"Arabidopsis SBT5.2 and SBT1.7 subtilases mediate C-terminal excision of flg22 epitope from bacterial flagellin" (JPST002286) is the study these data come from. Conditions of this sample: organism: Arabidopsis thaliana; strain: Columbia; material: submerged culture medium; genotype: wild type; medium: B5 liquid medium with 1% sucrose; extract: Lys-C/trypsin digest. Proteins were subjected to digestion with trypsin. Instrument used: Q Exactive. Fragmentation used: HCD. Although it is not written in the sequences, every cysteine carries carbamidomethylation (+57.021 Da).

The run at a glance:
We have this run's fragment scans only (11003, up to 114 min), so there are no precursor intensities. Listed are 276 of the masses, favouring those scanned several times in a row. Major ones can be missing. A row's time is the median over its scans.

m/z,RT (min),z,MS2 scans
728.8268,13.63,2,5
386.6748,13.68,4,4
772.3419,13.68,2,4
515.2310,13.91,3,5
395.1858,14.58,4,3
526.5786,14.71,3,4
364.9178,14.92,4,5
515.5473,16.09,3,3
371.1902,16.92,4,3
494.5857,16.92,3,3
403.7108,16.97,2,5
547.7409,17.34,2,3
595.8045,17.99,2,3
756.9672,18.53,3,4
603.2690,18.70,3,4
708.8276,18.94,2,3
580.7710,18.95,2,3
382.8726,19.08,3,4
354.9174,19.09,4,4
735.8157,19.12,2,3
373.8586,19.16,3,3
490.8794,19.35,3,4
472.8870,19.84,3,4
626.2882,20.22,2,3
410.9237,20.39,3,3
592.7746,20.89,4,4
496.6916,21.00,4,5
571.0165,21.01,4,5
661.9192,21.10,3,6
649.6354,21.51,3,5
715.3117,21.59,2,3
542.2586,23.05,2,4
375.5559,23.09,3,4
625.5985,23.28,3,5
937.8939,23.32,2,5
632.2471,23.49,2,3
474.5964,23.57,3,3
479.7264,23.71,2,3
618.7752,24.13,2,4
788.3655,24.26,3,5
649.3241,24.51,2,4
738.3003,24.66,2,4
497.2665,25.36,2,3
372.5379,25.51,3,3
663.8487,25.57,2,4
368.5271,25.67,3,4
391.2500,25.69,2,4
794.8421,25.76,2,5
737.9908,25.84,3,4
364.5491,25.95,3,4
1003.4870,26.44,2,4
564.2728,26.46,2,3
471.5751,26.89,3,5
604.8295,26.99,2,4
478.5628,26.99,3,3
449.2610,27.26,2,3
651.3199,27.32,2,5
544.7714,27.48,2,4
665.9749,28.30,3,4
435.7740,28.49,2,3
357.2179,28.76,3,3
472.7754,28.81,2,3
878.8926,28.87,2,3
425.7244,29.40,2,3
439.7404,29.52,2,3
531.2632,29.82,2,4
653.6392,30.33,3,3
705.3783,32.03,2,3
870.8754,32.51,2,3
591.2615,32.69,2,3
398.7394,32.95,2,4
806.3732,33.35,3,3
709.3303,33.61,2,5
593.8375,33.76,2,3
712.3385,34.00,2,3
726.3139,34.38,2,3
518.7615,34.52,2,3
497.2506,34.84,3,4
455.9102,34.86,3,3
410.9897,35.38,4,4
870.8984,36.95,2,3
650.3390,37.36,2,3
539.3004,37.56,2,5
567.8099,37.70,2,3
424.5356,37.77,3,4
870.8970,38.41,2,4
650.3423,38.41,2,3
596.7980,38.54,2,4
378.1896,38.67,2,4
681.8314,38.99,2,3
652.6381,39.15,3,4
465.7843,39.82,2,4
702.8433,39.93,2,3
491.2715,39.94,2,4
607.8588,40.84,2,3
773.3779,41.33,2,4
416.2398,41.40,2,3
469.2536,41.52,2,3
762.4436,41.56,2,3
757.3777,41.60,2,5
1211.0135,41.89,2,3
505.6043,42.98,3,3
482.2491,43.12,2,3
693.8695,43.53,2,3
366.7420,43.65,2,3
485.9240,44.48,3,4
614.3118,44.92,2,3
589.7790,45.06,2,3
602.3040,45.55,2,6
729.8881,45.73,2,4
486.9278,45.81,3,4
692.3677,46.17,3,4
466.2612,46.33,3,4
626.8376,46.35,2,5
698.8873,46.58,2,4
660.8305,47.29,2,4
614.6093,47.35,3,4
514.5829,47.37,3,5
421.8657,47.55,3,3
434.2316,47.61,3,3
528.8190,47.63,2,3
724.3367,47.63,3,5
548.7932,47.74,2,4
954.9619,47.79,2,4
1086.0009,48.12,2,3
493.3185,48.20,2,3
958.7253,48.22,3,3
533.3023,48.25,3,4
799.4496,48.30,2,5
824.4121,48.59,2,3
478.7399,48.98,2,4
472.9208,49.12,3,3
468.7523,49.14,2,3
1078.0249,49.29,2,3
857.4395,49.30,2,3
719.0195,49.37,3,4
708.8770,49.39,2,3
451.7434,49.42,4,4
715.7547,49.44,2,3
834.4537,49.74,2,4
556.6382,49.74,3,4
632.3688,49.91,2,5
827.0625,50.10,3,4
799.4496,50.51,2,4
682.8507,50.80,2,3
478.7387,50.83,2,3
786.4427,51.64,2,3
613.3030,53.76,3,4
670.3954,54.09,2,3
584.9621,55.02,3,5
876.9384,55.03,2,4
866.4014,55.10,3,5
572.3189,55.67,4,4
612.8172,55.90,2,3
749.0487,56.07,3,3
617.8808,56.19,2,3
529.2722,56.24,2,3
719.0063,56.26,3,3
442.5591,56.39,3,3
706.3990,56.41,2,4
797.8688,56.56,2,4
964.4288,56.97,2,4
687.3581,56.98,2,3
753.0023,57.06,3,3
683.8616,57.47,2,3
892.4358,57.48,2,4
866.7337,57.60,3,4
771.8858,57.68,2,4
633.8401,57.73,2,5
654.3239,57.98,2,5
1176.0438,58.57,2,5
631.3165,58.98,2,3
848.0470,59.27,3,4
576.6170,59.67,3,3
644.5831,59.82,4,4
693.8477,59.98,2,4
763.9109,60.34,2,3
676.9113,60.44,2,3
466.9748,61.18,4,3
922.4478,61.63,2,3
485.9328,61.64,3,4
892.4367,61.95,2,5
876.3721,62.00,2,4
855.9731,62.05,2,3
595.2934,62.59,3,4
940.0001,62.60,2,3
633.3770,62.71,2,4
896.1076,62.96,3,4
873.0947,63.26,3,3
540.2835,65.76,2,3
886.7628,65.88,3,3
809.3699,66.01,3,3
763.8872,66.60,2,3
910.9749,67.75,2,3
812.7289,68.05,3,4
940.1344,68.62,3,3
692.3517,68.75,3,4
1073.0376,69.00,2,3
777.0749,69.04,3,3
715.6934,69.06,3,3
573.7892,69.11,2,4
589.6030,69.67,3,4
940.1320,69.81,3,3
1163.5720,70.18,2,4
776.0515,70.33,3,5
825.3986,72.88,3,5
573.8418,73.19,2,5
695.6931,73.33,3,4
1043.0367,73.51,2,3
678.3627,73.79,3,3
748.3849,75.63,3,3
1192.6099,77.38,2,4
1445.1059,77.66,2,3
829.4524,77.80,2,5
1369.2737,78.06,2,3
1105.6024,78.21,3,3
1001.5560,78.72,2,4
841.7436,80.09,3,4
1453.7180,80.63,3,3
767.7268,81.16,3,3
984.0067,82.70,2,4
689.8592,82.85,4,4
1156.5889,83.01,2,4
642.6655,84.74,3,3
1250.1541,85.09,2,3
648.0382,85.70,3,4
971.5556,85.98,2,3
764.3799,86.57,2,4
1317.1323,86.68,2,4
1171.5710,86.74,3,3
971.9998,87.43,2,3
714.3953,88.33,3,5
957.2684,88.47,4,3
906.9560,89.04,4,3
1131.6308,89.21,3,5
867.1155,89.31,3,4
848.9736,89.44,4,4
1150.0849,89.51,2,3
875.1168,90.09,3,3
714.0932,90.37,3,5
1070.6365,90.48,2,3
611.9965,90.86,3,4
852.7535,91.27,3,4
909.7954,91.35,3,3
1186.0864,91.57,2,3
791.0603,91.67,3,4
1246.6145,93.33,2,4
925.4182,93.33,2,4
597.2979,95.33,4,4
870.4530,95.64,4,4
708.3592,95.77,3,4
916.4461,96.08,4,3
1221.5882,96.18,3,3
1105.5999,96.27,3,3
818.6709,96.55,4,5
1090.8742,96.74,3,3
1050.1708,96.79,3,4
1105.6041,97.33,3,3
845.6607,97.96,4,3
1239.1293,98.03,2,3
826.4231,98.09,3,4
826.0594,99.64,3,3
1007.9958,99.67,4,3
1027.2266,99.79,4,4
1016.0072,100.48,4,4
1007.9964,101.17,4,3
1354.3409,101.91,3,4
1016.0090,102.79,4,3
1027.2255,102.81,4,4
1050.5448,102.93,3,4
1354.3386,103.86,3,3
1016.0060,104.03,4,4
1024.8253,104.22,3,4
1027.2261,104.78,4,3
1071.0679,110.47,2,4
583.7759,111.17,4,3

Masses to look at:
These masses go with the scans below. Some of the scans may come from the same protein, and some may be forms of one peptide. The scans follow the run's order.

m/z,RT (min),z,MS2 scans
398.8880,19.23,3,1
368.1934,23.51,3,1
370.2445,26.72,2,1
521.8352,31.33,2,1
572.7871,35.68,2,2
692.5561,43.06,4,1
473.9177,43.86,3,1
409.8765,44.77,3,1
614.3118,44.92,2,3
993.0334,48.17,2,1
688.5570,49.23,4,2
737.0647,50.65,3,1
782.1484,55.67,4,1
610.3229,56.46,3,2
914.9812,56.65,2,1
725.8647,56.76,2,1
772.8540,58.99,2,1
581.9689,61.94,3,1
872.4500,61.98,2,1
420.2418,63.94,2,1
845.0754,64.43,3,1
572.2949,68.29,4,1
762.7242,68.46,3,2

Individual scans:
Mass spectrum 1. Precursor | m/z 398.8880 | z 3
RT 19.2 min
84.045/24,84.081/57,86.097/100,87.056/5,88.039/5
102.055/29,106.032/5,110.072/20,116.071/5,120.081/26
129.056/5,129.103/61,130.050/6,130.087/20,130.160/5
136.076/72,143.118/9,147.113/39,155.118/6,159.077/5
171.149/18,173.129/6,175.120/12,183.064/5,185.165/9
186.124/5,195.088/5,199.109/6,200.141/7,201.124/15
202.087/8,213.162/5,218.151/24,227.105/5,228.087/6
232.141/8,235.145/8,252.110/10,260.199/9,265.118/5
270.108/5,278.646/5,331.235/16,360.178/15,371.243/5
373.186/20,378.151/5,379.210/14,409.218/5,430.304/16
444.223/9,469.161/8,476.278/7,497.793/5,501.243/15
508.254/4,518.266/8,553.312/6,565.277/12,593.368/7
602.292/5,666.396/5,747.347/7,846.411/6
Ion assignments: [(147.113, "y1 +K"), (218.151, "y2 +A"), (331.235, "y3 +I"), (430.304, "y4 +V"), (593.368, "y5 +Y"), (373.186, "b3 +RTD"), (444.223, "b4 +A"), (501.243, "b5 +G"), (602.292, "b6 +T"), (129.103, "y1-H2O"), (130.087, "y1-NH3"), (200.141, "y2-H2O"), (201.124, "y2-NH3"), (747.347, "b7-H2O"), (846.411, "b8-H2O"), (159.077, "int(GT)"), (185.165, "int(VI-CO)"), (213.162, "int(VI)"), (265.118, "int(TY)"), (84.081, "immonium K-NH3"), (86.097, "immonium L/I"), (88.039, "immonium D"), (136.076, "immonium Y")]
Call: RTDAGTYVIAK - 0.99
Source protein: Probable glutamyl endopeptidase, chloroplastic (GEP, Q8VZF3, Arabidopsis thaliana)

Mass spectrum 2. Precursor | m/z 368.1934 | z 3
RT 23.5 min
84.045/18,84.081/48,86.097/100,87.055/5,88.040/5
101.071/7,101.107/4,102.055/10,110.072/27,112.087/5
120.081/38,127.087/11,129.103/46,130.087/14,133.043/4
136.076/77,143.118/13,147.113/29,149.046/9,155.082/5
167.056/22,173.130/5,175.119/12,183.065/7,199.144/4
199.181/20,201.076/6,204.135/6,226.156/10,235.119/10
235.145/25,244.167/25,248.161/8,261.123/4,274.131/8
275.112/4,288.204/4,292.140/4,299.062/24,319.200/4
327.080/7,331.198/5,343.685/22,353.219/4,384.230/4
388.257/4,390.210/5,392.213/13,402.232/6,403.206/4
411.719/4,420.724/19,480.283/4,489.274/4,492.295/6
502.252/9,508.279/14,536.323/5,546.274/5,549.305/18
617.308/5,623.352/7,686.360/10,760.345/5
Ion assignments: [(147.113, "y1 +K"), (244.167, "y2 +P"), (331.198, "y3 +S"), (402.232, "y4 +A"), (549.305, "y5 +F"), (686.360, "y6 +H"), (343.685, "y6^2+"), (392.213, "y7^2+ +P"), (420.724, "y8^2+ +G"), (502.252, "y9^2+ +Y"), (129.103, "y1-H2O"), (130.087, "y1-NH3"), (226.156, "y2-H2O"), (384.230, "y4-H2O"), (411.719, "y8-H2O^2+"), (235.145, "a2"), (292.140, "int(GPH)"), (84.081, "immonium K-NH3"), (101.107, "immonium K"), (110.072, "immonium H"), (120.081, "immonium F"), (136.076, "immonium Y")]
Call: VYGPHFASPK - 0.99
Source protein: Glutathione S-transferase F9 (GSTF9, O80852, Arabidopsis thaliana)

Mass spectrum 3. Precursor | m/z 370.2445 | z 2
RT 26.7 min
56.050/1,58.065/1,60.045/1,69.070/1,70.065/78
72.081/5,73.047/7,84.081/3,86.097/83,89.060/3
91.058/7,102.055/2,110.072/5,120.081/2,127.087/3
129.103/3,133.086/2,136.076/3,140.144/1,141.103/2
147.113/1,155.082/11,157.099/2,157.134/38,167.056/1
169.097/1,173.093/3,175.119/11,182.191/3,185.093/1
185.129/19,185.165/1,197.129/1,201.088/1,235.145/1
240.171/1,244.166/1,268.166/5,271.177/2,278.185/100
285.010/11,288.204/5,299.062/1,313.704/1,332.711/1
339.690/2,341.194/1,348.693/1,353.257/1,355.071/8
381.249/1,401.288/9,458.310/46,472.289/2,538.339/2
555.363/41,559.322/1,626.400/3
Ion assignments: [(175.119, "y1 +R"), (288.204, "y2 +L"), (401.288, "y3 +I"), (458.310, "y4 +G"), (555.363, "y5 +P"), (278.185, "y5^2+"), (626.400, "y6 +A"), (313.704, "y6^2+"), (185.129, "b2 +IA"), (271.177, "y2-NH3"), (538.339, "y5-NH3"), (157.134, "a2"), (127.087, "int(PG-CO)"), (141.103, "int(AP-CO)"), (155.082, "int(PG)"), (169.097, "int(AP)"), (268.166, "int(PGI)"), (381.249, "int(PGIL)"), (70.065, "immonium P"), (86.097, "immonium L/I")]
Call: IAPGILR - 0.90
Source protein: Peroxidase 71 (PER71, Q43387, Arabidopsis thaliana)

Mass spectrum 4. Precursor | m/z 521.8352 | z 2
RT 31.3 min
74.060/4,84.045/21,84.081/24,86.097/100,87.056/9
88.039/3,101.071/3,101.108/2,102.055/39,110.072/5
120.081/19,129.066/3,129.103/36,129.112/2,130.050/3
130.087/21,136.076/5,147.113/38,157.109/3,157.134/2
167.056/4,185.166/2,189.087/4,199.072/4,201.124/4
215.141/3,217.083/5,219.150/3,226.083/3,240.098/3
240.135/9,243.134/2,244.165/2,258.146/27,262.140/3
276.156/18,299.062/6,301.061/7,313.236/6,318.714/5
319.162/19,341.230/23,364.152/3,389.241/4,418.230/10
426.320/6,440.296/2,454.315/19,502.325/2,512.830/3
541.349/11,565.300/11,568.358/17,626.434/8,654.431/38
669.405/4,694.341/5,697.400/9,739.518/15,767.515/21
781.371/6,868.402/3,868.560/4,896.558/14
Ion assignments: [(147.113, "y1 +K"), (276.156, "y2 +E"), (389.241, "y3 +I"), (502.325, "y4 +L"), (341.230, "b3 +RAL"), (440.296, "b4 +V"), (541.349, "b5 +T"), (654.431, "b6 +L"), (767.515, "b7 +I"), (896.558, "b8 +E"), (129.103, "y1-H2O"), (130.087, "y1-NH3"), (258.146, "y2-H2O"), (868.560, "y8-H2O"), (318.714, "b6-H2O^2+"), (129.112, "a1"), (313.236, "a3"), (626.434, "a6"), (739.518, "a7"), (512.830, "precursor-H2O^2+"), (201.124, "int(VT)"), (215.141, "int(TL)"), (243.134, "int(IE)"), (74.060, "immonium T"), (84.045, "immonium E-H2O"), (84.081, "immonium K-NH3"), (86.097, "immonium L/I"), (101.108, "immonium K"), (102.055, "immonium E")]
Call: RALVTLIEK - 0.99
Source protein: Glutathione S-transferase F9 (GSTF9, O80852, Arabidopsis thaliana)
Apparently also in the isolation window: RAILNESSEFVGDK, charge 3, m/z 522.27; its peaks: y2 262.140, y3 319.162, y4 418.230, b4 454.315, y5 565.300, b5 568.358, y6 694.341, b6 697.400, y7 781.371, y8 868.402

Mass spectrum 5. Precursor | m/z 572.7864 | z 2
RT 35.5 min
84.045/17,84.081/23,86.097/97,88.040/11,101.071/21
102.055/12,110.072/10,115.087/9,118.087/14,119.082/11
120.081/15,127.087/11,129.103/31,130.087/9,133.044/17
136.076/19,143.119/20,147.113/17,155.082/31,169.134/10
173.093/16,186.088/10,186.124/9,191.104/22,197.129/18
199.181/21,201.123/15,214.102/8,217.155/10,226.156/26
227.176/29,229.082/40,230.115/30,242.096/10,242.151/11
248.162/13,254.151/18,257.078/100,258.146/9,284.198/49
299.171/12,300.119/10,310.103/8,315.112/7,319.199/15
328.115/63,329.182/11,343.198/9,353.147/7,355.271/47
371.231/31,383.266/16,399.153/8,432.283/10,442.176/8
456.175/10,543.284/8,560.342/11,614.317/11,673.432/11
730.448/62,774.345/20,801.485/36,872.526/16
Ion assignments: [(118.087, "y1 +V"), (217.155, "y2 +V"), (371.231, "y4 +PG"), (230.115, "b2 +TQ"), (343.198, "b3 +L"), (543.284, "b5 +EA"), (614.317, "b6 +A"), (774.345, "b7 +C"), (84.045, "immonium E-H2O"), (86.097, "immonium L/I"), (101.071, "immonium Q"), (102.055, "immonium E"), (133.044, "immonium C(cam)")]
Call: TQLEAACPGVV - 0.90
Source protein: Peroxidase 71 (PER71, Q43387, Arabidopsis thaliana)

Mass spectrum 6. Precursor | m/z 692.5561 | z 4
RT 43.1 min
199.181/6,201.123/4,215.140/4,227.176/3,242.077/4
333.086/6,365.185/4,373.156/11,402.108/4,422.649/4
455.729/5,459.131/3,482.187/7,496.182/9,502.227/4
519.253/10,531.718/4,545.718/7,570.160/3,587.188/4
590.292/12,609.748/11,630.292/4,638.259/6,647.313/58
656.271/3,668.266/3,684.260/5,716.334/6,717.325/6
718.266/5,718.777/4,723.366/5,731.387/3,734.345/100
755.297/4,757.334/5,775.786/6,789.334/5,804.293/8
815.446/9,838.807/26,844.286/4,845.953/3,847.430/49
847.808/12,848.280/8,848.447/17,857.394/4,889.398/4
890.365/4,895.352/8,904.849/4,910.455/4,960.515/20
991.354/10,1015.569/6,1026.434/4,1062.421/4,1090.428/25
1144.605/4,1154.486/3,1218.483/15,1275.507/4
Ion assignments: [(519.253, "y4"), (590.292, "y5 +A"), (647.313, "y6 +G"), (734.345, "y7 +S"), (847.430, "y8 +I"), (960.515, "y9 +L"), (684.260, "b5"), (844.286, "b6 +C"), (422.649, "b6^2+"), (991.354, "b7 +F"), (496.182, "b7^2+"), (1090.428, "b8 +V"), (545.718, "b8^2+"), (1218.483, "b9 +Q"), (609.748, "b9^2+"), (1275.507, "b10 +G"), (638.259, "b10^2+"), (718.266, "b11^2+ +C"), (775.786, "b12^2+ +D"), (804.293, "b13^2+ +G"), (847.808, "b14^2+ +S"), (502.227, "y4-NH3"), (630.292, "y6-NH3"), (716.334, "y7-H2O"), (717.325, "y7-NH3"), (1026.434, "b8-CH4SO"), (1154.486, "b9-CH4SO"), (838.807, "b14-H2O^2+"), (895.352, "b15-H2O^2+"), (199.181, "int(IL-CO)"), (201.123, "int(SI)"), (227.176, "int(IL)"), (333.086, "int(GCD)")]
Call: M[Oxidation]HFHDCFVQGCDGSILISGANTER - 0.95
Source protein: Peroxidase 71 (PER71, Q43387, Arabidopsis thaliana)

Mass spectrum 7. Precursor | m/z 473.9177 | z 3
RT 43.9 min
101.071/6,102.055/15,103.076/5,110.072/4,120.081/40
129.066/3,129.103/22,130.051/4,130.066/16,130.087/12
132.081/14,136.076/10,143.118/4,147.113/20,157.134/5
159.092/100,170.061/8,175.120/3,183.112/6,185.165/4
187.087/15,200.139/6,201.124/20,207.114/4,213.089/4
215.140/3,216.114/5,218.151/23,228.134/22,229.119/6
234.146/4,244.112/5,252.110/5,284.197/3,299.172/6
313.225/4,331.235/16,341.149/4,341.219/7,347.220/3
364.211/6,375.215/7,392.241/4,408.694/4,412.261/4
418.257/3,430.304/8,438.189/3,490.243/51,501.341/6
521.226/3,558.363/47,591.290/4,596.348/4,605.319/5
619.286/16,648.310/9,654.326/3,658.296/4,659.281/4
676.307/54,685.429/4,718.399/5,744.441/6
Ion assignments: [(147.113, "y1 +K"), (218.151, "y2 +A"), (331.235, "y3 +I"), (430.304, "y4 +V"), (501.341, "y5 +A"), (558.363, "y6 +G"), (744.441, "y7 +W"), (375.215, "b3 +RAF"), (490.243, "b4 +D"), (619.286, "b5 +E"), (676.307, "b6 +G"), (129.103, "y1-H2O"), (130.087, "y1-NH3"), (200.139, "y2-H2O"), (201.124, "y2-NH3"), (313.225, "y3-H2O"), (364.211, "y7-NH3^2+"), (658.296, "b6-H2O"), (659.281, "b6-NH3"), (347.220, "a3"), (591.290, "a5"), (648.310, "a6"), (101.071, "int(GA-CO)"), (129.066, "int(GA)"), (228.134, "int(GAV)"), (284.197, "int(AVI)"), (341.219, "int(GAVI)"), (102.055, "immonium E"), (120.081, "immonium F"), (159.092, "immonium W")]
Call: RAFDEGWGAVIAK - 0.99
Source protein: Dihydropyrimidine dehydrogenase (NADP(+)), chloroplastic (PYD1, Q9LVI9, Arabidopsis thaliana)

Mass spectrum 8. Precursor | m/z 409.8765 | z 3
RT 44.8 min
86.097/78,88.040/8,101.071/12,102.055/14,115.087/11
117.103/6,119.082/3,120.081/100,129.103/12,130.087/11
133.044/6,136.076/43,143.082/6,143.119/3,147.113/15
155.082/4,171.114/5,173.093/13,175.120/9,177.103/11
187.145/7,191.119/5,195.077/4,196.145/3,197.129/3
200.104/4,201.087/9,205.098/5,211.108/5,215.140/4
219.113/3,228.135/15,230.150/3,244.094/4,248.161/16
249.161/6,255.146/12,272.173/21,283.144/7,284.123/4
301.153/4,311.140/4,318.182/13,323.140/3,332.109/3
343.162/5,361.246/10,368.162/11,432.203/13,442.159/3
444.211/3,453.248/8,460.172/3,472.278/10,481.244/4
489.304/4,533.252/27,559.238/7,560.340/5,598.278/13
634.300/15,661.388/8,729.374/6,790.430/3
Ion assignments: [(175.120, "y1 +R"), (272.173, "y2 +P"), (432.203, "y3 +C"), (533.252, "y4 +T"), (634.300, "y5 +T"), (171.114, "b2 +IG"), (318.182, "b3 +F"), (481.244, "b4 +Y"), (255.146, "y2-NH3"), (729.374, "y6-H2O"), (143.119, "a2"), (453.248, "a4"), (177.103, "int(GF-CO)"), (187.145, "int(LT-CO)"), (197.129, "int(LT-H2O)"), (205.098, "int(GF)"), (215.140, "int(LT)"), (283.144, "int(FY-CO)"), (311.140, "int(FY)"), (368.162, "int(GFY)"), (86.097, "immonium L/I"), (120.081, "immonium F"), (133.044, "immonium C(cam)"), (136.076, "immonium Y")]
Call: IGFYLTTCPR - 0.99
Source protein: Peroxidase 71 (PER71, Q43387, Arabidopsis thaliana)

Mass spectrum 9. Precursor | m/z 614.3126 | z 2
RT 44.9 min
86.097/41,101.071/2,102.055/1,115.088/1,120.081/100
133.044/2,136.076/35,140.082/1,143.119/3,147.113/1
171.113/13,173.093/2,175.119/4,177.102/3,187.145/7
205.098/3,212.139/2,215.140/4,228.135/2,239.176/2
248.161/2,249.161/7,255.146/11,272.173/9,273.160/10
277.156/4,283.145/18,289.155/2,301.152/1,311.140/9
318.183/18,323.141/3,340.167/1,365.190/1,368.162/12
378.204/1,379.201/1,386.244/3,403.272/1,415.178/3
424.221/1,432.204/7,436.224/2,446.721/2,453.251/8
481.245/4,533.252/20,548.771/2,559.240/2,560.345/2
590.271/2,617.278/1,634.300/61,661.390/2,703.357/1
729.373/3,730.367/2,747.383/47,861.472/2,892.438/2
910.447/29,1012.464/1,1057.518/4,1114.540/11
Same neutral mass as scan 8, in a different charge state and at about the same time. Shared peaks include scan 8's b2, b3, b4, y1, y2, y3, y4 and y5.
Ion assignments: [(175.119, "y1 +R"), (272.173, "y2 +P"), (432.204, "y3 +C"), (533.252, "y4 +T"), (634.300, "y5 +T"), (747.383, "y6 +L"), (910.447, "y7 +Y"), (1057.518, "y8 +F"), (1114.540, "y9 +G"), (171.113, "b2 +IG"), (318.183, "b3 +F"), (481.245, "b4 +Y"), (255.146, "y2-NH3"), (415.178, "y3-NH3"), (617.278, "y5-NH3"), (729.373, "y6-H2O"), (365.190, "y6-H2O^2+"), (892.438, "y7-H2O"), (446.721, "y7-H2O^2+"), (548.771, "y9-H2O^2+"), (143.119, "a2"), (453.251, "a4"), (177.102, "int(GF-CO)"), (187.145, "int(LT-CO)"), (205.098, "int(GF)"), (215.140, "int(LT)"), (249.161, "int(YL-CO)"), (277.156, "int(YL)"), (283.145, "int(FY-CO)"), (311.140, "int(FY)"), (368.162, "int(GFY)"), (378.204, "int(YLT)"), (86.097, "immonium L/I"), (120.081, "immonium F"), (133.044, "immonium C(cam)"), (136.076, "immonium Y")]
Call: IGFYLTTCPR - 0.99
Source protein: Peroxidase 71 (PER71, Q43387, Arabidopsis thaliana)

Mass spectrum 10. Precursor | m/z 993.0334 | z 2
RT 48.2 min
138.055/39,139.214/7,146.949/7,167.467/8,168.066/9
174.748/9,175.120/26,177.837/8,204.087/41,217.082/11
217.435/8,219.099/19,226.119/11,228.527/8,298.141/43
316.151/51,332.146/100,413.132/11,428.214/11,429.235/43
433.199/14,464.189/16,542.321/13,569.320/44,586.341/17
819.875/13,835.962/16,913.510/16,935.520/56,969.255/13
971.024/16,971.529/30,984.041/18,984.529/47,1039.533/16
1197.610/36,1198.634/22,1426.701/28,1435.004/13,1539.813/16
Ion assignments: [(175.120, "y1 +R"), (586.341, "y5"), (935.520, "y17^2+"), (217.082, "b2 +DT"), (316.151, "b3 +V"), (429.235, "b4 +I"), (542.321, "b5 +L"), (569.320, "y5-NH3"), (1197.610, "y11-NH3"), (1539.813, "y14-NH3"), (298.141, "b3-H2O"), (984.529, "precursor-NH3^2+")]
Call: DTVILTQGTGWQVPTGRR - 0.90
Source protein: Peroxidase 71 (PER71, Q43387, Arabidopsis thaliana)

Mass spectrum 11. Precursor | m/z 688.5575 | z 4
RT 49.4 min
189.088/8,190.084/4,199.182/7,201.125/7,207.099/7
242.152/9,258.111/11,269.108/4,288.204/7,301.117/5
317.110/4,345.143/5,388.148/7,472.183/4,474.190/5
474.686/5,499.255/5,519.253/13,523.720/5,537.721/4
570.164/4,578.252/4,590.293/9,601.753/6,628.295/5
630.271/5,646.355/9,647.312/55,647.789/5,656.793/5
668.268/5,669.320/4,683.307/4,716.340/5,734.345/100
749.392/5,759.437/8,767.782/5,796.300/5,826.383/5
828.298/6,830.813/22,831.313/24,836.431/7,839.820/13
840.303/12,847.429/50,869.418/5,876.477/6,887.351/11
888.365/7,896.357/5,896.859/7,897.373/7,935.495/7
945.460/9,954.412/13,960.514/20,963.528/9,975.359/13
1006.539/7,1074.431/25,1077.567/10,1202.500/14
Compared with scan 6, the neutral mass is about 15.99 Da lighter. Recurring here: that scan's y4, y5, y6, y7, y8 and y9. Moved by the same mass, divided by the ion's charge: that scan's b5 to 668.268, b6 to 828.298, b7 to 975.359, b8 to 1074.431, b8^2+ to 537.721.
Ion assignments: [(519.253, "y4"), (590.293, "y5 +A"), (647.312, "y6 +G"), (734.345, "y7 +S"), (847.429, "y8 +I"), (960.514, "y9 +L"), (269.108, "b2 +MH"), (668.268, "b5 +FHD"), (828.298, "b6 +C"), (975.359, "b7 +F"), (1074.431, "b8 +V"), (537.721, "b8^2+"), (1202.500, "b9 +Q"), (601.753, "b9^2+"), (767.782, "b12^2+ +GCD"), (796.300, "b13^2+ +G"), (839.820, "b14^2+ +S"), (896.357, "b15^2+ +I"), (716.340, "y7-H2O"), (830.813, "b14-H2O^2+"), (831.313, "b14-NH3^2+"), (887.351, "b15-H2O^2+"), (201.125, "int(SI)"), (345.143, "int(NTE)"), (896.859, "b15^2+ isotope")]
Call: MHFHDCFVQGCDGSILISGANTER - 0.99
Source protein: Peroxidase 71 (PER71, Q43387, Arabidopsis thaliana)

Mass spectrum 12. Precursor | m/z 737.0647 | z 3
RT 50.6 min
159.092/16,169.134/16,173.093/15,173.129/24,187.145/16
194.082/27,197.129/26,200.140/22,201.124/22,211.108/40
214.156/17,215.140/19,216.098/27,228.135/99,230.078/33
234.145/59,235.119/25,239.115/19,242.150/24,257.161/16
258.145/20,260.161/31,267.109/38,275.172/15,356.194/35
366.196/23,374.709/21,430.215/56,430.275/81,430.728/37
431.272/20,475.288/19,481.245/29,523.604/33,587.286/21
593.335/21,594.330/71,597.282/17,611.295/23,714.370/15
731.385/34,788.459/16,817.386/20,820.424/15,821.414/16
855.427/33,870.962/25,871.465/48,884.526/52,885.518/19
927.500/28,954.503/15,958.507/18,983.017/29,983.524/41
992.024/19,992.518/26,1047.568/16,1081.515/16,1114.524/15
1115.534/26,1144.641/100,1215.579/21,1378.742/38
Ion assignments: [(275.172, "y2 +QK"), (475.288, "y4 +SL"), (884.526, "y8"), (1144.641, "y10 +PY"), (1378.742, "y12 +PH"), (820.424, "y14^2+ +NF"), (870.962, "y15^2+ +T"), (927.500, "y16^2+ +I"), (228.135, "b2 +VQ"), (356.194, "b3 +Q"), (257.161, "y2-H2O"), (258.145, "y2-NH3"), (983.017, "y17-NH3^2+"), (211.108, "b2-NH3"), (200.140, "a2"), (731.385, "precursor-NH3^3+"), (871.465, "y15^2+ isotope"), (983.524, "y17-NH3^2+ isotope")]
Call: VQQITNFPHPYPQLASLQK - 0.99
Source protein: Probable glutamyl endopeptidase, chloroplastic (GEP, Q8VZF3, Arabidopsis thaliana)

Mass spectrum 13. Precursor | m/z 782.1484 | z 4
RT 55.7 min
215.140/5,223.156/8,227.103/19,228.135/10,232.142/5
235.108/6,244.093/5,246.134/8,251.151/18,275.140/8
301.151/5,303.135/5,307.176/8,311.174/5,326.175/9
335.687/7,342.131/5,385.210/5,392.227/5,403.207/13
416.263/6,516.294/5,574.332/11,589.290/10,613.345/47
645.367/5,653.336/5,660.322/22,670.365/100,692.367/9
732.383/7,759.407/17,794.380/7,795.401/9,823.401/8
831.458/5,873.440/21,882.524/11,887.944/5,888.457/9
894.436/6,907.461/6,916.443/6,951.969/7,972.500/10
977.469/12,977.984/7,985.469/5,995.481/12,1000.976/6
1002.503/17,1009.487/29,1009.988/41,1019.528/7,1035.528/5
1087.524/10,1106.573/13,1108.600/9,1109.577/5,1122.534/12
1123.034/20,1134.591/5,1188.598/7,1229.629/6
Ion assignments: [(516.294, "y4"), (613.345, "y5 +P"), (307.176, "y5^2+"), (670.365, "y6 +G"), (335.687, "y6^2+"), (392.227, "y7^2+ +I"), (882.524, "y8 +V"), (1108.600, "y10 +PE"), (251.151, "b2 +HL"), (794.380, "b7"), (907.461, "b8 +L"), (1035.528, "b9 +Q"), (1134.591, "b10 +V"), (887.944, "b15^2+"), (916.443, "b16^2+ +G"), (951.969, "b17^2+ +A"), (1009.487, "b18^2+ +D"), (1122.534, "b20^2+ +PE"), (653.336, "y6-NH3"), (1000.976, "b18-NH3^2+"), (223.156, "a2"), (215.140, "int(LT)"), (227.103, "int(PE)"), (228.135, "int(NL)"), (244.093, "int(GAD)"), (326.175, "int(PEV)"), (342.131, "int(DPE)"), (1009.988, "b18^2+ isotope"), (1123.034, "b20^2+ isotope")]
Call: HLTQEANLQVGHLM[Oxidation]WGADPEVIGPNNIR - 0.98
Source protein: Inactive GDSL esterase/lipase-like protein 25 (MVP1, Q7XA74, Arabidopsis thaliana)

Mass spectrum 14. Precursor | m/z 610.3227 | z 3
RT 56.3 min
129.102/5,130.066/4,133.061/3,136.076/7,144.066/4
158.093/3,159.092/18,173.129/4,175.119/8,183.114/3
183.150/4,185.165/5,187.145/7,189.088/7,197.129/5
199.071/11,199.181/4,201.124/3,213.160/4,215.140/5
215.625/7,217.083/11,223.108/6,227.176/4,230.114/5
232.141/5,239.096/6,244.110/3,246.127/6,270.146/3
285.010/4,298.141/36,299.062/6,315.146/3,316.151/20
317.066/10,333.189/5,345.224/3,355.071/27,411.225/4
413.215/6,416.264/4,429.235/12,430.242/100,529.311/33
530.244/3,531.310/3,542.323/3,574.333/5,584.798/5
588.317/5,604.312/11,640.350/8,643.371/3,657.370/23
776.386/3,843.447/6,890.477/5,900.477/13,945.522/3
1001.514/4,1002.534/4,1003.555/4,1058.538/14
Against scan 10, this peptide measures about 156.11 Da lighter. The peaks in common include that scan's b2, b3, b4, b5 and y1. Shifted by that mass: scan 10's y5 to 430.242 (y4 here).
Ion assignments: [(175.119, "y1 +R"), (232.141, "y2 +G"), (333.189, "y3 +T"), (430.242, "y4 +P"), (215.625, "y4^2+"), (529.311, "y5 +V"), (657.370, "y6 +Q"), (843.447, "y7 +W"), (900.477, "y8 +G"), (1001.514, "y9 +T"), (1058.538, "y10 +G"), (217.083, "b2 +DT"), (316.151, "b3 +V"), (429.235, "b4 +I"), (542.323, "b5 +L"), (643.371, "b6 +T"), (158.093, "y1-NH3"), (413.215, "y4-NH3"), (640.350, "y6-NH3"), (584.798, "y11-H2O^2+"), (199.071, "b2-H2O"), (298.141, "b3-H2O"), (411.225, "b4-H2O"), (189.088, "a2"), (173.129, "int(TV-CO)"), (183.114, "int(TV-H2O)"), (185.165, "int(VI-CO)"), (187.145, "int(LT-CO)"), (197.129, "int(VP)"), (199.181, "int(IL-CO)"), (201.124, "int(TV)"), (213.160, "int(VI)"), (215.140, "int(LT)"), (227.176, "int(IL)"), (230.114, "int(TQ)"), (244.110, "int(GW)"), (315.146, "int(WQ)"), (159.092, "immonium W")]
Call: DTVILTQGTGWQVPTGR - 0.99
Source protein: Peroxidase 71 (PER71, Q43387, Arabidopsis thaliana)

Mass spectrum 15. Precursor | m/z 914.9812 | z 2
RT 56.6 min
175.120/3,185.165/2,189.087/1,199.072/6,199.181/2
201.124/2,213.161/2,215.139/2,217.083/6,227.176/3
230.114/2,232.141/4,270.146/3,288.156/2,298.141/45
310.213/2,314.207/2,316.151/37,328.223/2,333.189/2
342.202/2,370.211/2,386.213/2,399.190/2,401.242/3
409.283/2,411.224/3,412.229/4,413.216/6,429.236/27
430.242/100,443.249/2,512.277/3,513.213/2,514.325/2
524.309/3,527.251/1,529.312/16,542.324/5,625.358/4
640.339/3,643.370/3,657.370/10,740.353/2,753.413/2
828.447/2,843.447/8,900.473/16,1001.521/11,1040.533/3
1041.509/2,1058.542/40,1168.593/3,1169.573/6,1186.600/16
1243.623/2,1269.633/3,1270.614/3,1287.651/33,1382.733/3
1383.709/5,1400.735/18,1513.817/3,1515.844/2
The same neutral mass as scan 14, at another charge and at about the same time. Recurring here: that scan's y3, y4, y5, y6, y7, y8, y9 and y10.
Ion assignments: [(175.120, "y1 +R"), (232.141, "y2 +G"), (333.189, "y3 +T"), (430.242, "y4 +P"), (529.312, "y5 +V"), (657.370, "y6 +Q"), (843.447, "y7 +W"), (900.473, "y8 +G"), (1001.521, "y9 +T"), (1058.542, "y10 +G"), (1186.600, "y11 +Q"), (1287.651, "y12 +T"), (1400.735, "y13 +L"), (1513.817, "y14 +I"), (217.083, "b2 +DT"), (316.151, "b3 +V"), (429.236, "b4 +I"), (542.324, "b5 +L"), (643.370, "b6 +T"), (828.447, "b8 +QG"), (412.229, "y4-H2O"), (413.216, "y4-NH3"), (640.339, "y6-NH3"), (1040.533, "y10-H2O"), (1041.509, "y10-NH3"), (1168.593, "y11-H2O"), (1169.573, "y11-NH3"), (1269.633, "y12-H2O"), (1270.614, "y12-NH3"), (1382.733, "y13-H2O"), (1383.709, "y13-NH3"), (199.072, "b2-H2O"), (298.141, "b3-H2O"), (411.224, "b4-H2O"), (524.309, "b5-H2O"), (625.358, "b6-H2O"), (753.413, "b7-H2O"), (189.087, "a2"), (288.156, "a3"), (401.242, "a4"), (514.325, "a5"), (185.165, "int(VI-CO)"), (199.181, "int(IL-CO)"), (201.124, "int(TV)"), (213.161, "int(VI)"), (215.139, "int(LT)"), (227.176, "int(IL)"), (230.114, "int(TQ)"), (310.213, "int(ILT-H2O)"), (314.207, "int(TVI)"), (328.223, "int(ILT)")]
Call: DTVILTQGTGWQVPTGR - 0.99
Source protein: Peroxidase 71 (PER71, Q43387, Arabidopsis thaliana)

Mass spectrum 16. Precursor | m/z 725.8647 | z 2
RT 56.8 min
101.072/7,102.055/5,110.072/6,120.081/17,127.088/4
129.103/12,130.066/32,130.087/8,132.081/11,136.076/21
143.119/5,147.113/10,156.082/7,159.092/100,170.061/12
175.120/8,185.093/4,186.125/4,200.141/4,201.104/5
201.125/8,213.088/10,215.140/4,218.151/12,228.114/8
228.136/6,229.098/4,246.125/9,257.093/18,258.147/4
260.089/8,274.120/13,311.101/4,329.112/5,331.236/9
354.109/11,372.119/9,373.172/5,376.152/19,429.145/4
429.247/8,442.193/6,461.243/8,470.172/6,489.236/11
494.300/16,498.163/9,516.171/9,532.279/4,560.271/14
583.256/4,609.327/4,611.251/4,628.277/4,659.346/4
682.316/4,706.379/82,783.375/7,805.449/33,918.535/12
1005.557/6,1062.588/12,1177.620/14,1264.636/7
Ion assignments: [(147.113, "y1 +K"), (218.151, "y2 +A"), (331.236, "y3 +L"), (494.300, "y4 +Y"), (609.327, "y5 +D"), (706.379, "y6 +P"), (805.449, "y7 +V"), (918.535, "y8 +I"), (1005.557, "y9 +S"), (1062.588, "y10 +G"), (1177.620, "y11 +D"), (1264.636, "y12 +S"), (274.120, "b2 +WS"), (129.103, "y1-H2O"), (130.087, "y1-NH3"), (200.141, "y2-H2O"), (201.125, "y2-NH3"), (628.277, "b6-H2O"), (246.125, "a2"), (185.093, "int(PD-CO)"), (213.088, "int(PD)"), (258.147, "int(GSI)"), (260.089, "int(SDG)"), (373.172, "int(DGSI)"), (376.152, "int(PDY)"), (489.236, "int(PDYL)"), (560.271, "int(PDYLA)"), (136.076, "immonium Y"), (159.092, "immonium W")]
Call: WSDGSIVPDYLAK - 0.99
Source protein: Inactive GDSL esterase/lipase-like protein 25 (MVP1, Q7XA74, Arabidopsis thaliana)

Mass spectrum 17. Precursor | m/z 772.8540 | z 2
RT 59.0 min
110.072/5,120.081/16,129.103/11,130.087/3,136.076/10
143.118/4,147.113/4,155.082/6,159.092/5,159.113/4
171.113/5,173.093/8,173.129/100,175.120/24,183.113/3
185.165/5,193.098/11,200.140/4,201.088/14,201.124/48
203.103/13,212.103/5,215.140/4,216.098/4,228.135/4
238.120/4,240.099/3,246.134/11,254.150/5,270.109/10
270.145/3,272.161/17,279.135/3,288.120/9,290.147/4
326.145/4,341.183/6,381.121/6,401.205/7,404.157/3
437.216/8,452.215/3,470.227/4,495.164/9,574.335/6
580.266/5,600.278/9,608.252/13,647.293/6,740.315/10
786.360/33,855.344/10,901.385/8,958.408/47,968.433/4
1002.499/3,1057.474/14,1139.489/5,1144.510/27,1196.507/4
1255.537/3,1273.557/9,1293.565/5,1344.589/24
Ion assignments: [(175.120, "y1 +R"), (290.147, "y2 +D"), (437.216, "y3 +F"), (600.278, "y4 +Y"), (786.360, "y5 +W"), (901.385, "y6 +D"), (958.408, "y7 +G"), (1057.474, "y8 +V"), (1144.510, "y9 +S"), (1273.557, "y10 +E"), (1344.589, "y11 +A"), (201.124, "b2 +TV"), (272.161, "b3 +A"), (401.205, "b4 +E"), (1255.537, "y10-H2O"), (183.113, "b2-H2O"), (254.150, "b3-H2O"), (470.227, "b5-H2O"), (173.129, "a2"), (143.118, "int(VA-CO)"), (171.113, "int(VA)"), (173.093, "int(AE-CO)"), (201.088, "int(AE)"), (270.109, "int(AES-H2O)"), (288.120, "int(AES)"), (120.081, "immonium F"), (136.076, "immonium Y"), (159.092, "immonium W")]
Call: TVAESVGDWYFDR - 0.99
Source protein: Pectin acetylesterase 3 (PAE3, O80731, Arabidopsis thaliana)

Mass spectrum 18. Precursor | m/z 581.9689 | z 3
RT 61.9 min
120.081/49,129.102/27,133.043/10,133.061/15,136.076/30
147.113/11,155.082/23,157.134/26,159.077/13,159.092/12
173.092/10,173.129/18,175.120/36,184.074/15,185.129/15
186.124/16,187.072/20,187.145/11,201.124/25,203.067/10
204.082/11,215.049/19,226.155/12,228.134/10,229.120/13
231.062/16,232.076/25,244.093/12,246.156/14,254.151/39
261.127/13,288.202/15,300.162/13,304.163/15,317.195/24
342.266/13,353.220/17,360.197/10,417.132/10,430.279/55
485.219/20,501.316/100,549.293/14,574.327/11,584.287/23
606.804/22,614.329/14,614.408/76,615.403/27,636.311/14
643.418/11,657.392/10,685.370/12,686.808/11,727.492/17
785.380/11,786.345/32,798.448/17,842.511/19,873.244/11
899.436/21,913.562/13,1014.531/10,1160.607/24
Ion assignments: [(175.120, "y1 +R"), (246.156, "y2 +A"), (317.195, "y3 +A"), (430.279, "y4 +L"), (501.316, "y5 +A"), (614.408, "y6 +L"), (727.492, "y7 +I"), (842.511, "y8 +D"), (1160.607, "y11 +SCA"), (232.076, "b2 +AC"), (485.219, "b5 +PGV"), (584.287, "b6 +V"), (204.082, "a2"), (254.151, "int(PGV)"), (353.220, "int(PGVV)"), (133.043, "immonium C(cam)")]
Call: ACPGVVSCADILALAAR - 0.95
Source protein: Peroxidase 71 (PER71, Q43387, Arabidopsis thaliana) (or a close relative)

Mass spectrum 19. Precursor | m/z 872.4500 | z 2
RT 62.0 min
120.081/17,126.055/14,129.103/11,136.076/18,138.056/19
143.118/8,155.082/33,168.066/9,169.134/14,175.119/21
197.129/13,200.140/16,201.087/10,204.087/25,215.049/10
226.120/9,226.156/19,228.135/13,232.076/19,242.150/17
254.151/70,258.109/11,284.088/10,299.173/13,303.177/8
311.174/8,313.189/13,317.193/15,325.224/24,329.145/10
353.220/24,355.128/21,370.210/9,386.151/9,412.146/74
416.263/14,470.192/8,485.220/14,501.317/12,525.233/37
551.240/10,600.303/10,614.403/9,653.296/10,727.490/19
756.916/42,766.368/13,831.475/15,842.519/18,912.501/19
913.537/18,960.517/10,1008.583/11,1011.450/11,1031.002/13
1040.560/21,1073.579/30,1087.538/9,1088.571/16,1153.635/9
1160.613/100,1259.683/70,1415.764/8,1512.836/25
The same neutral mass as scan 18, at another charge and at about the same time. The peaks in common include scan 18's b5, y1, y3, y5, y6, y7, y8 and y11.
Ion assignments: [(175.119, "y1 +R"), (317.193, "y3 +AA"), (501.317, "y5 +AL"), (614.403, "y6 +L"), (727.490, "y7 +I"), (842.519, "y8 +D"), (913.537, "y9 +A"), (1073.579, "y10 +C"), (1160.613, "y11 +S"), (1259.683, "y12 +V"), (1415.764, "y14 +GV"), (1512.836, "y15 +P"), (756.916, "y15^2+"), (232.076, "b2 +AC"), (386.151, "b4 +PG"), (485.220, "b5 +V"), (254.151, "int(PGV)"), (353.220, "int(PGVV)")]
Call: ACPGVVSCADILALAAR - 0.95
Source protein: Peroxidase 71 (PER71, Q43387, Arabidopsis thaliana) (or a close relative)

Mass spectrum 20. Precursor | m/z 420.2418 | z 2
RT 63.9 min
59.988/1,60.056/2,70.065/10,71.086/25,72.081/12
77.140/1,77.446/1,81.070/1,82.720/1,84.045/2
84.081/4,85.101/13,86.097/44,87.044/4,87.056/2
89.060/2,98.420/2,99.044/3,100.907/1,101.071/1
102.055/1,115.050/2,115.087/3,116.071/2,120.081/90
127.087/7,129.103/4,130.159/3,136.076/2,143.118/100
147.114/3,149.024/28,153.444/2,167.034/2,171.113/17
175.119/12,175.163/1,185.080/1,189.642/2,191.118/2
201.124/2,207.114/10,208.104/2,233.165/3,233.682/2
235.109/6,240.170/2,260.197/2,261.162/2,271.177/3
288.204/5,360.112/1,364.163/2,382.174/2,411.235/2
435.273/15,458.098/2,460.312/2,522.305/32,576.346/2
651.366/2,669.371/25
Ion assignments: [(175.119, "y1 +R"), (288.204, "y2 +L"), (435.273, "y3 +F"), (522.305, "y4 +S"), (669.371, "y5 +F"), (171.113, "b2 +GL"), (271.177, "y2-NH3"), (651.366, "y5-H2O"), (143.118, "a2"), (411.235, "precursor-H2O^2+"), (207.114, "int(FS-CO)"), (233.165, "int(LF-CO)"), (235.109, "int(FS)"), (261.162, "int(LF)"), (86.097, "immonium L/I"), (120.081, "immonium F")]
Call: GLFSFLR - 0.99
Source protein: Anaerobic nitrite reductase AHB2 (AHB2, O24521, Arabidopsis thaliana)

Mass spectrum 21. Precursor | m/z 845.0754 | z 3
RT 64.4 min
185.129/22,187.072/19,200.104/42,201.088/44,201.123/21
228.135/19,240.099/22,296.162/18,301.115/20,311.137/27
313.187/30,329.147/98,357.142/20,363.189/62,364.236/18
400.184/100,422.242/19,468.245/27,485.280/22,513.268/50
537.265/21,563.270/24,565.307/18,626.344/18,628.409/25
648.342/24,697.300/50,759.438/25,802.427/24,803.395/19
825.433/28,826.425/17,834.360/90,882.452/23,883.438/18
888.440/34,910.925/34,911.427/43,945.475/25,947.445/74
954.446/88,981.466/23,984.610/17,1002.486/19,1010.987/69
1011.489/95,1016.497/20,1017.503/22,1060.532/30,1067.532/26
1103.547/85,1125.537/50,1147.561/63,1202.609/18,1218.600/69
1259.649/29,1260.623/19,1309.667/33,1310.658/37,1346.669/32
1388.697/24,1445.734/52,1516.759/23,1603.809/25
Ion assignments: [(422.242, "y3 +QFK"), (537.265, "y4 +D"), (697.300, "y5 +C"), (834.360, "y6 +H"), (947.445, "y7 +L"), (1060.532, "y8 +I"), (1147.561, "y9 +S"), (1218.600, "y10 +A"), (1388.697, "y12 +GL"), (1445.734, "y13 +G"), (1516.759, "y14 +A"), (1603.809, "y15 +S"), (910.925, "y17^2+ +GC"), (954.446, "y18^2+ +S"), (1010.987, "y19^2+ +L"), (1067.532, "y20^2+ +L"), (201.088, "b2 +AE"), (329.147, "b3 +Q"), (400.184, "b4 +A"), (513.268, "b5 +L"), (1002.486, "y19-NH3^2+"), (311.137, "b3-H2O"), (185.129, "int(AL)"), (200.104, "int(QA)"), (201.123, "int(LS)"), (228.135, "int(GGL)"), (313.187, "int(QAL)"), (364.236, "int(ILH)"), (911.427, "y17^2+ isotope"), (1011.489, "y19^2+ isotope")]
Call: AEQALLSGCSAGGLASILHCDQFK - 0.99
Source protein: Pectin acetylesterase 3 (PAE3, O80731, Arabidopsis thaliana)

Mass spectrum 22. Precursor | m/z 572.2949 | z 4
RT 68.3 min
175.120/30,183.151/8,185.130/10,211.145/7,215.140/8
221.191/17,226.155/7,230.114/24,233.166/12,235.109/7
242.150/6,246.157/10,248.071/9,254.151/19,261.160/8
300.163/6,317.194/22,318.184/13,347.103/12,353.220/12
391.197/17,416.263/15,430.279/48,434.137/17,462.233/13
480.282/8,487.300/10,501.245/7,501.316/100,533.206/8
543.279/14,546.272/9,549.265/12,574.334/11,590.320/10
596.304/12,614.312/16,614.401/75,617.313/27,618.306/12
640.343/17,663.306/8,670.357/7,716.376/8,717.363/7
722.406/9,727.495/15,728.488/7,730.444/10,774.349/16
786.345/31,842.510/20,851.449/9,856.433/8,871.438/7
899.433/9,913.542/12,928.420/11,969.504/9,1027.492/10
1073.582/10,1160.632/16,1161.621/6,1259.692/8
Against scan 19, the neutral mass is about 542.27 Da heavier. Shared peaks include scan 19's y1, y3, y5, y6, y8, y9, y10 and y12. Moved by the same mass: scan 19's b2 to 774.349 (b7 here), b4 to 928.420 (b9 here), b5 to 1027.492 (b10 here).
Ion assignments: [(175.120, "y1 +R"), (246.157, "y2 +A"), (317.194, "y3 +A"), (430.279, "y4 +L"), (501.316, "y5 +A"), (614.401, "y6 +L"), (842.510, "y8 +DI"), (913.542, "y9 +A"), (1073.582, "y10 +C"), (1259.692, "y12 +VS"), (230.114, "b2 +TQ"), (543.279, "b5 +LEA"), (614.312, "b6 +A"), (774.349, "b7 +C"), (928.420, "b9 +PG"), (1027.492, "b10 +V"), (596.304, "b6-H2O"), (185.130, "int(LA)"), (242.150, "int(QL)"), (248.071, "int(SC)"), (254.151, "int(PGV)"), (347.103, "int(CAD)"), (353.220, "int(PGVV)"), (434.137, "int(SCAD)")]
Call: TQLEAACPGVVSCADILALAAR - 0.99
Source protein: Peroxidase 71 (PER71, Q43387, Arabidopsis thaliana)

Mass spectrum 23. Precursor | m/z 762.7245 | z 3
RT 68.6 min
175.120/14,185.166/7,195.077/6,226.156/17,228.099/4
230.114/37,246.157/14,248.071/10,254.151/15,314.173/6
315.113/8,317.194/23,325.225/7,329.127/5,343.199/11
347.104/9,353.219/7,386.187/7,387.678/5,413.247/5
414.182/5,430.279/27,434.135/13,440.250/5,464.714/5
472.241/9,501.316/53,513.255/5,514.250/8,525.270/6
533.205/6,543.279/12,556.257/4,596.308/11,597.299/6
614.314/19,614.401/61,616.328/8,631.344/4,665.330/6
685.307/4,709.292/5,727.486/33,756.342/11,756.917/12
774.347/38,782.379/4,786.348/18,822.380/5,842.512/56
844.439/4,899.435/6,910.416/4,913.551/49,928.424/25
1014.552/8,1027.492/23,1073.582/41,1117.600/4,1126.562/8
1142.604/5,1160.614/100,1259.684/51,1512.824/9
Same neutral mass as scan 22, in a different charge state and at about the same time. Shared peaks include scan 22's y3, y4, y5, y6, y8, y9, y10 and y12.
Ion assignments: [(175.120, "y1 +R"), (246.157, "y2 +A"), (317.194, "y3 +A"), (430.279, "y4 +L"), (501.316, "y5 +A"), (614.401, "y6 +L"), (727.486, "y7 +I"), (842.512, "y8 +D"), (913.551, "y9 +A"), (1073.582, "y10 +C"), (1160.614, "y11 +S"), (1259.684, "y12 +V"), (1512.824, "y15 +PGV"), (756.917, "y15^2+"), (230.114, "b2 +TQ"), (343.199, "b3 +L"), (472.241, "b4 +E"), (543.279, "b5 +A"), (614.314, "b6 +A"), (774.347, "b7 +C"), (928.424, "b9 +PG"), (1027.492, "b10 +V"), (1126.562, "b11 +V"), (1142.604, "y11-H2O"), (525.270, "b5-H2O"), (596.308, "b6-H2O"), (756.342, "b7-H2O"), (910.416, "b9-H2O"), (248.071, "int(SC)"), (254.151, "int(PGV)"), (314.173, "int(LEA)"), (315.113, "int(CPG)"), (329.127, "int(ACP)"), (347.104, "int(CAD)"), (353.219, "int(PGVV)"), (414.182, "int(CPGV)"), (434.135, "int(SCAD)"), (440.250, "int(PGVVS)")]
Call: TQLEAACPGVVSCADILALAAR - 0.99
Source protein: Peroxidase 71 (PER71, Q43387, Arabidopsis thaliana)

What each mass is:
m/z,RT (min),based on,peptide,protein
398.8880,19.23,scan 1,RTDAGTYVIAK,GEP
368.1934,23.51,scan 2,VYGPHFASPK,GSTF9
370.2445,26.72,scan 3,IAPGILR,PER71
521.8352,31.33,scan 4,RALVTLIEK,GSTF9
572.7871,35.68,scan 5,TQLEAACPGVV,PER71
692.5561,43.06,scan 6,M[Oxidation]HFHDCFVQGCDGSILISGANTER,PER71
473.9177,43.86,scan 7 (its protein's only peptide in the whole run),RAFDEGWGAVIAK,PYD1 (rests on one peptide)
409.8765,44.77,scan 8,IGFYLTTCPR,PER71
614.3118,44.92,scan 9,IGFYLTTCPR,PER71
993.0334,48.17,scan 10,DTVILTQGTGWQVPTGRR,PER71
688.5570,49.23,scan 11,MHFHDCFVQGCDGSILISGANTER,PER71
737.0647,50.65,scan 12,VQQITNFPHPYPQLASLQK,GEP
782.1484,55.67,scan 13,HLTQEANLQVGHLM[Oxidation]WGADPEVIGPNNIR,MVP1
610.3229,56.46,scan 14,DTVILTQGTGWQVPTGR,PER71
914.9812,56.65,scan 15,DTVILTQGTGWQVPTGR,PER71
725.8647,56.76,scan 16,WSDGSIVPDYLAK,MVP1
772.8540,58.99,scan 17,TVAESVGDWYFDR,PAE3
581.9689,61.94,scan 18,ACPGVVSCADILALAAR,PER71 (or a close relative)
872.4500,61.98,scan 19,ACPGVVSCADILALAAR,PER71 (or a close relative)
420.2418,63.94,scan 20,GLFSFLR,AHB2
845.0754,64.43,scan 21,AEQALLSGCSAGGLASILHCDQFK,PAE3
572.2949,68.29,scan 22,TQLEAACPGVVSCADILALAAR,PER71
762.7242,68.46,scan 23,TQLEAACPGVVSCADILALAAR,PER71

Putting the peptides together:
- Scans 1 and 12: 2 peptides of Probable glutamyl endopeptidase, chloroplastic (GEP, Q8VZF3, Arabidopsis thaliana). These scans cover residues 530-540 and 634-652 of its 960 residues.
- Scans 2 and 4: 2 peptides of Glutathione S-transferase F9 (GSTF9, O80852, Arabidopsis thaliana). These scans cover residues 5-23 of its 215 residues.
- Scans 3, 5, 6, 8, 9, 10, 11, 14, 15, 18, 19, 22 and 23: 8 peptides of Peroxidase 71 (PER71, Q43387, Arabidopsis thaliana). These scans cover residues 37-46, 65-95 and 114-153 of its 328 residues. 1 of the peptides could also come from a close relative.
- Scans 13 and 16: 2 peptides of Inactive GDSL esterase/lipase-like protein 25 (MVP1, Q7XA74, Arabidopsis thaliana). These scans cover residues 92-104 and 331-358 of its 417 residues.
- Scans 17 and 21: 2 peptides of Pectin acetylesterase 3 (PAE3, O80731, Arabidopsis thaliana). These scans cover residues 189-212 and 382-394 of its 416 residues.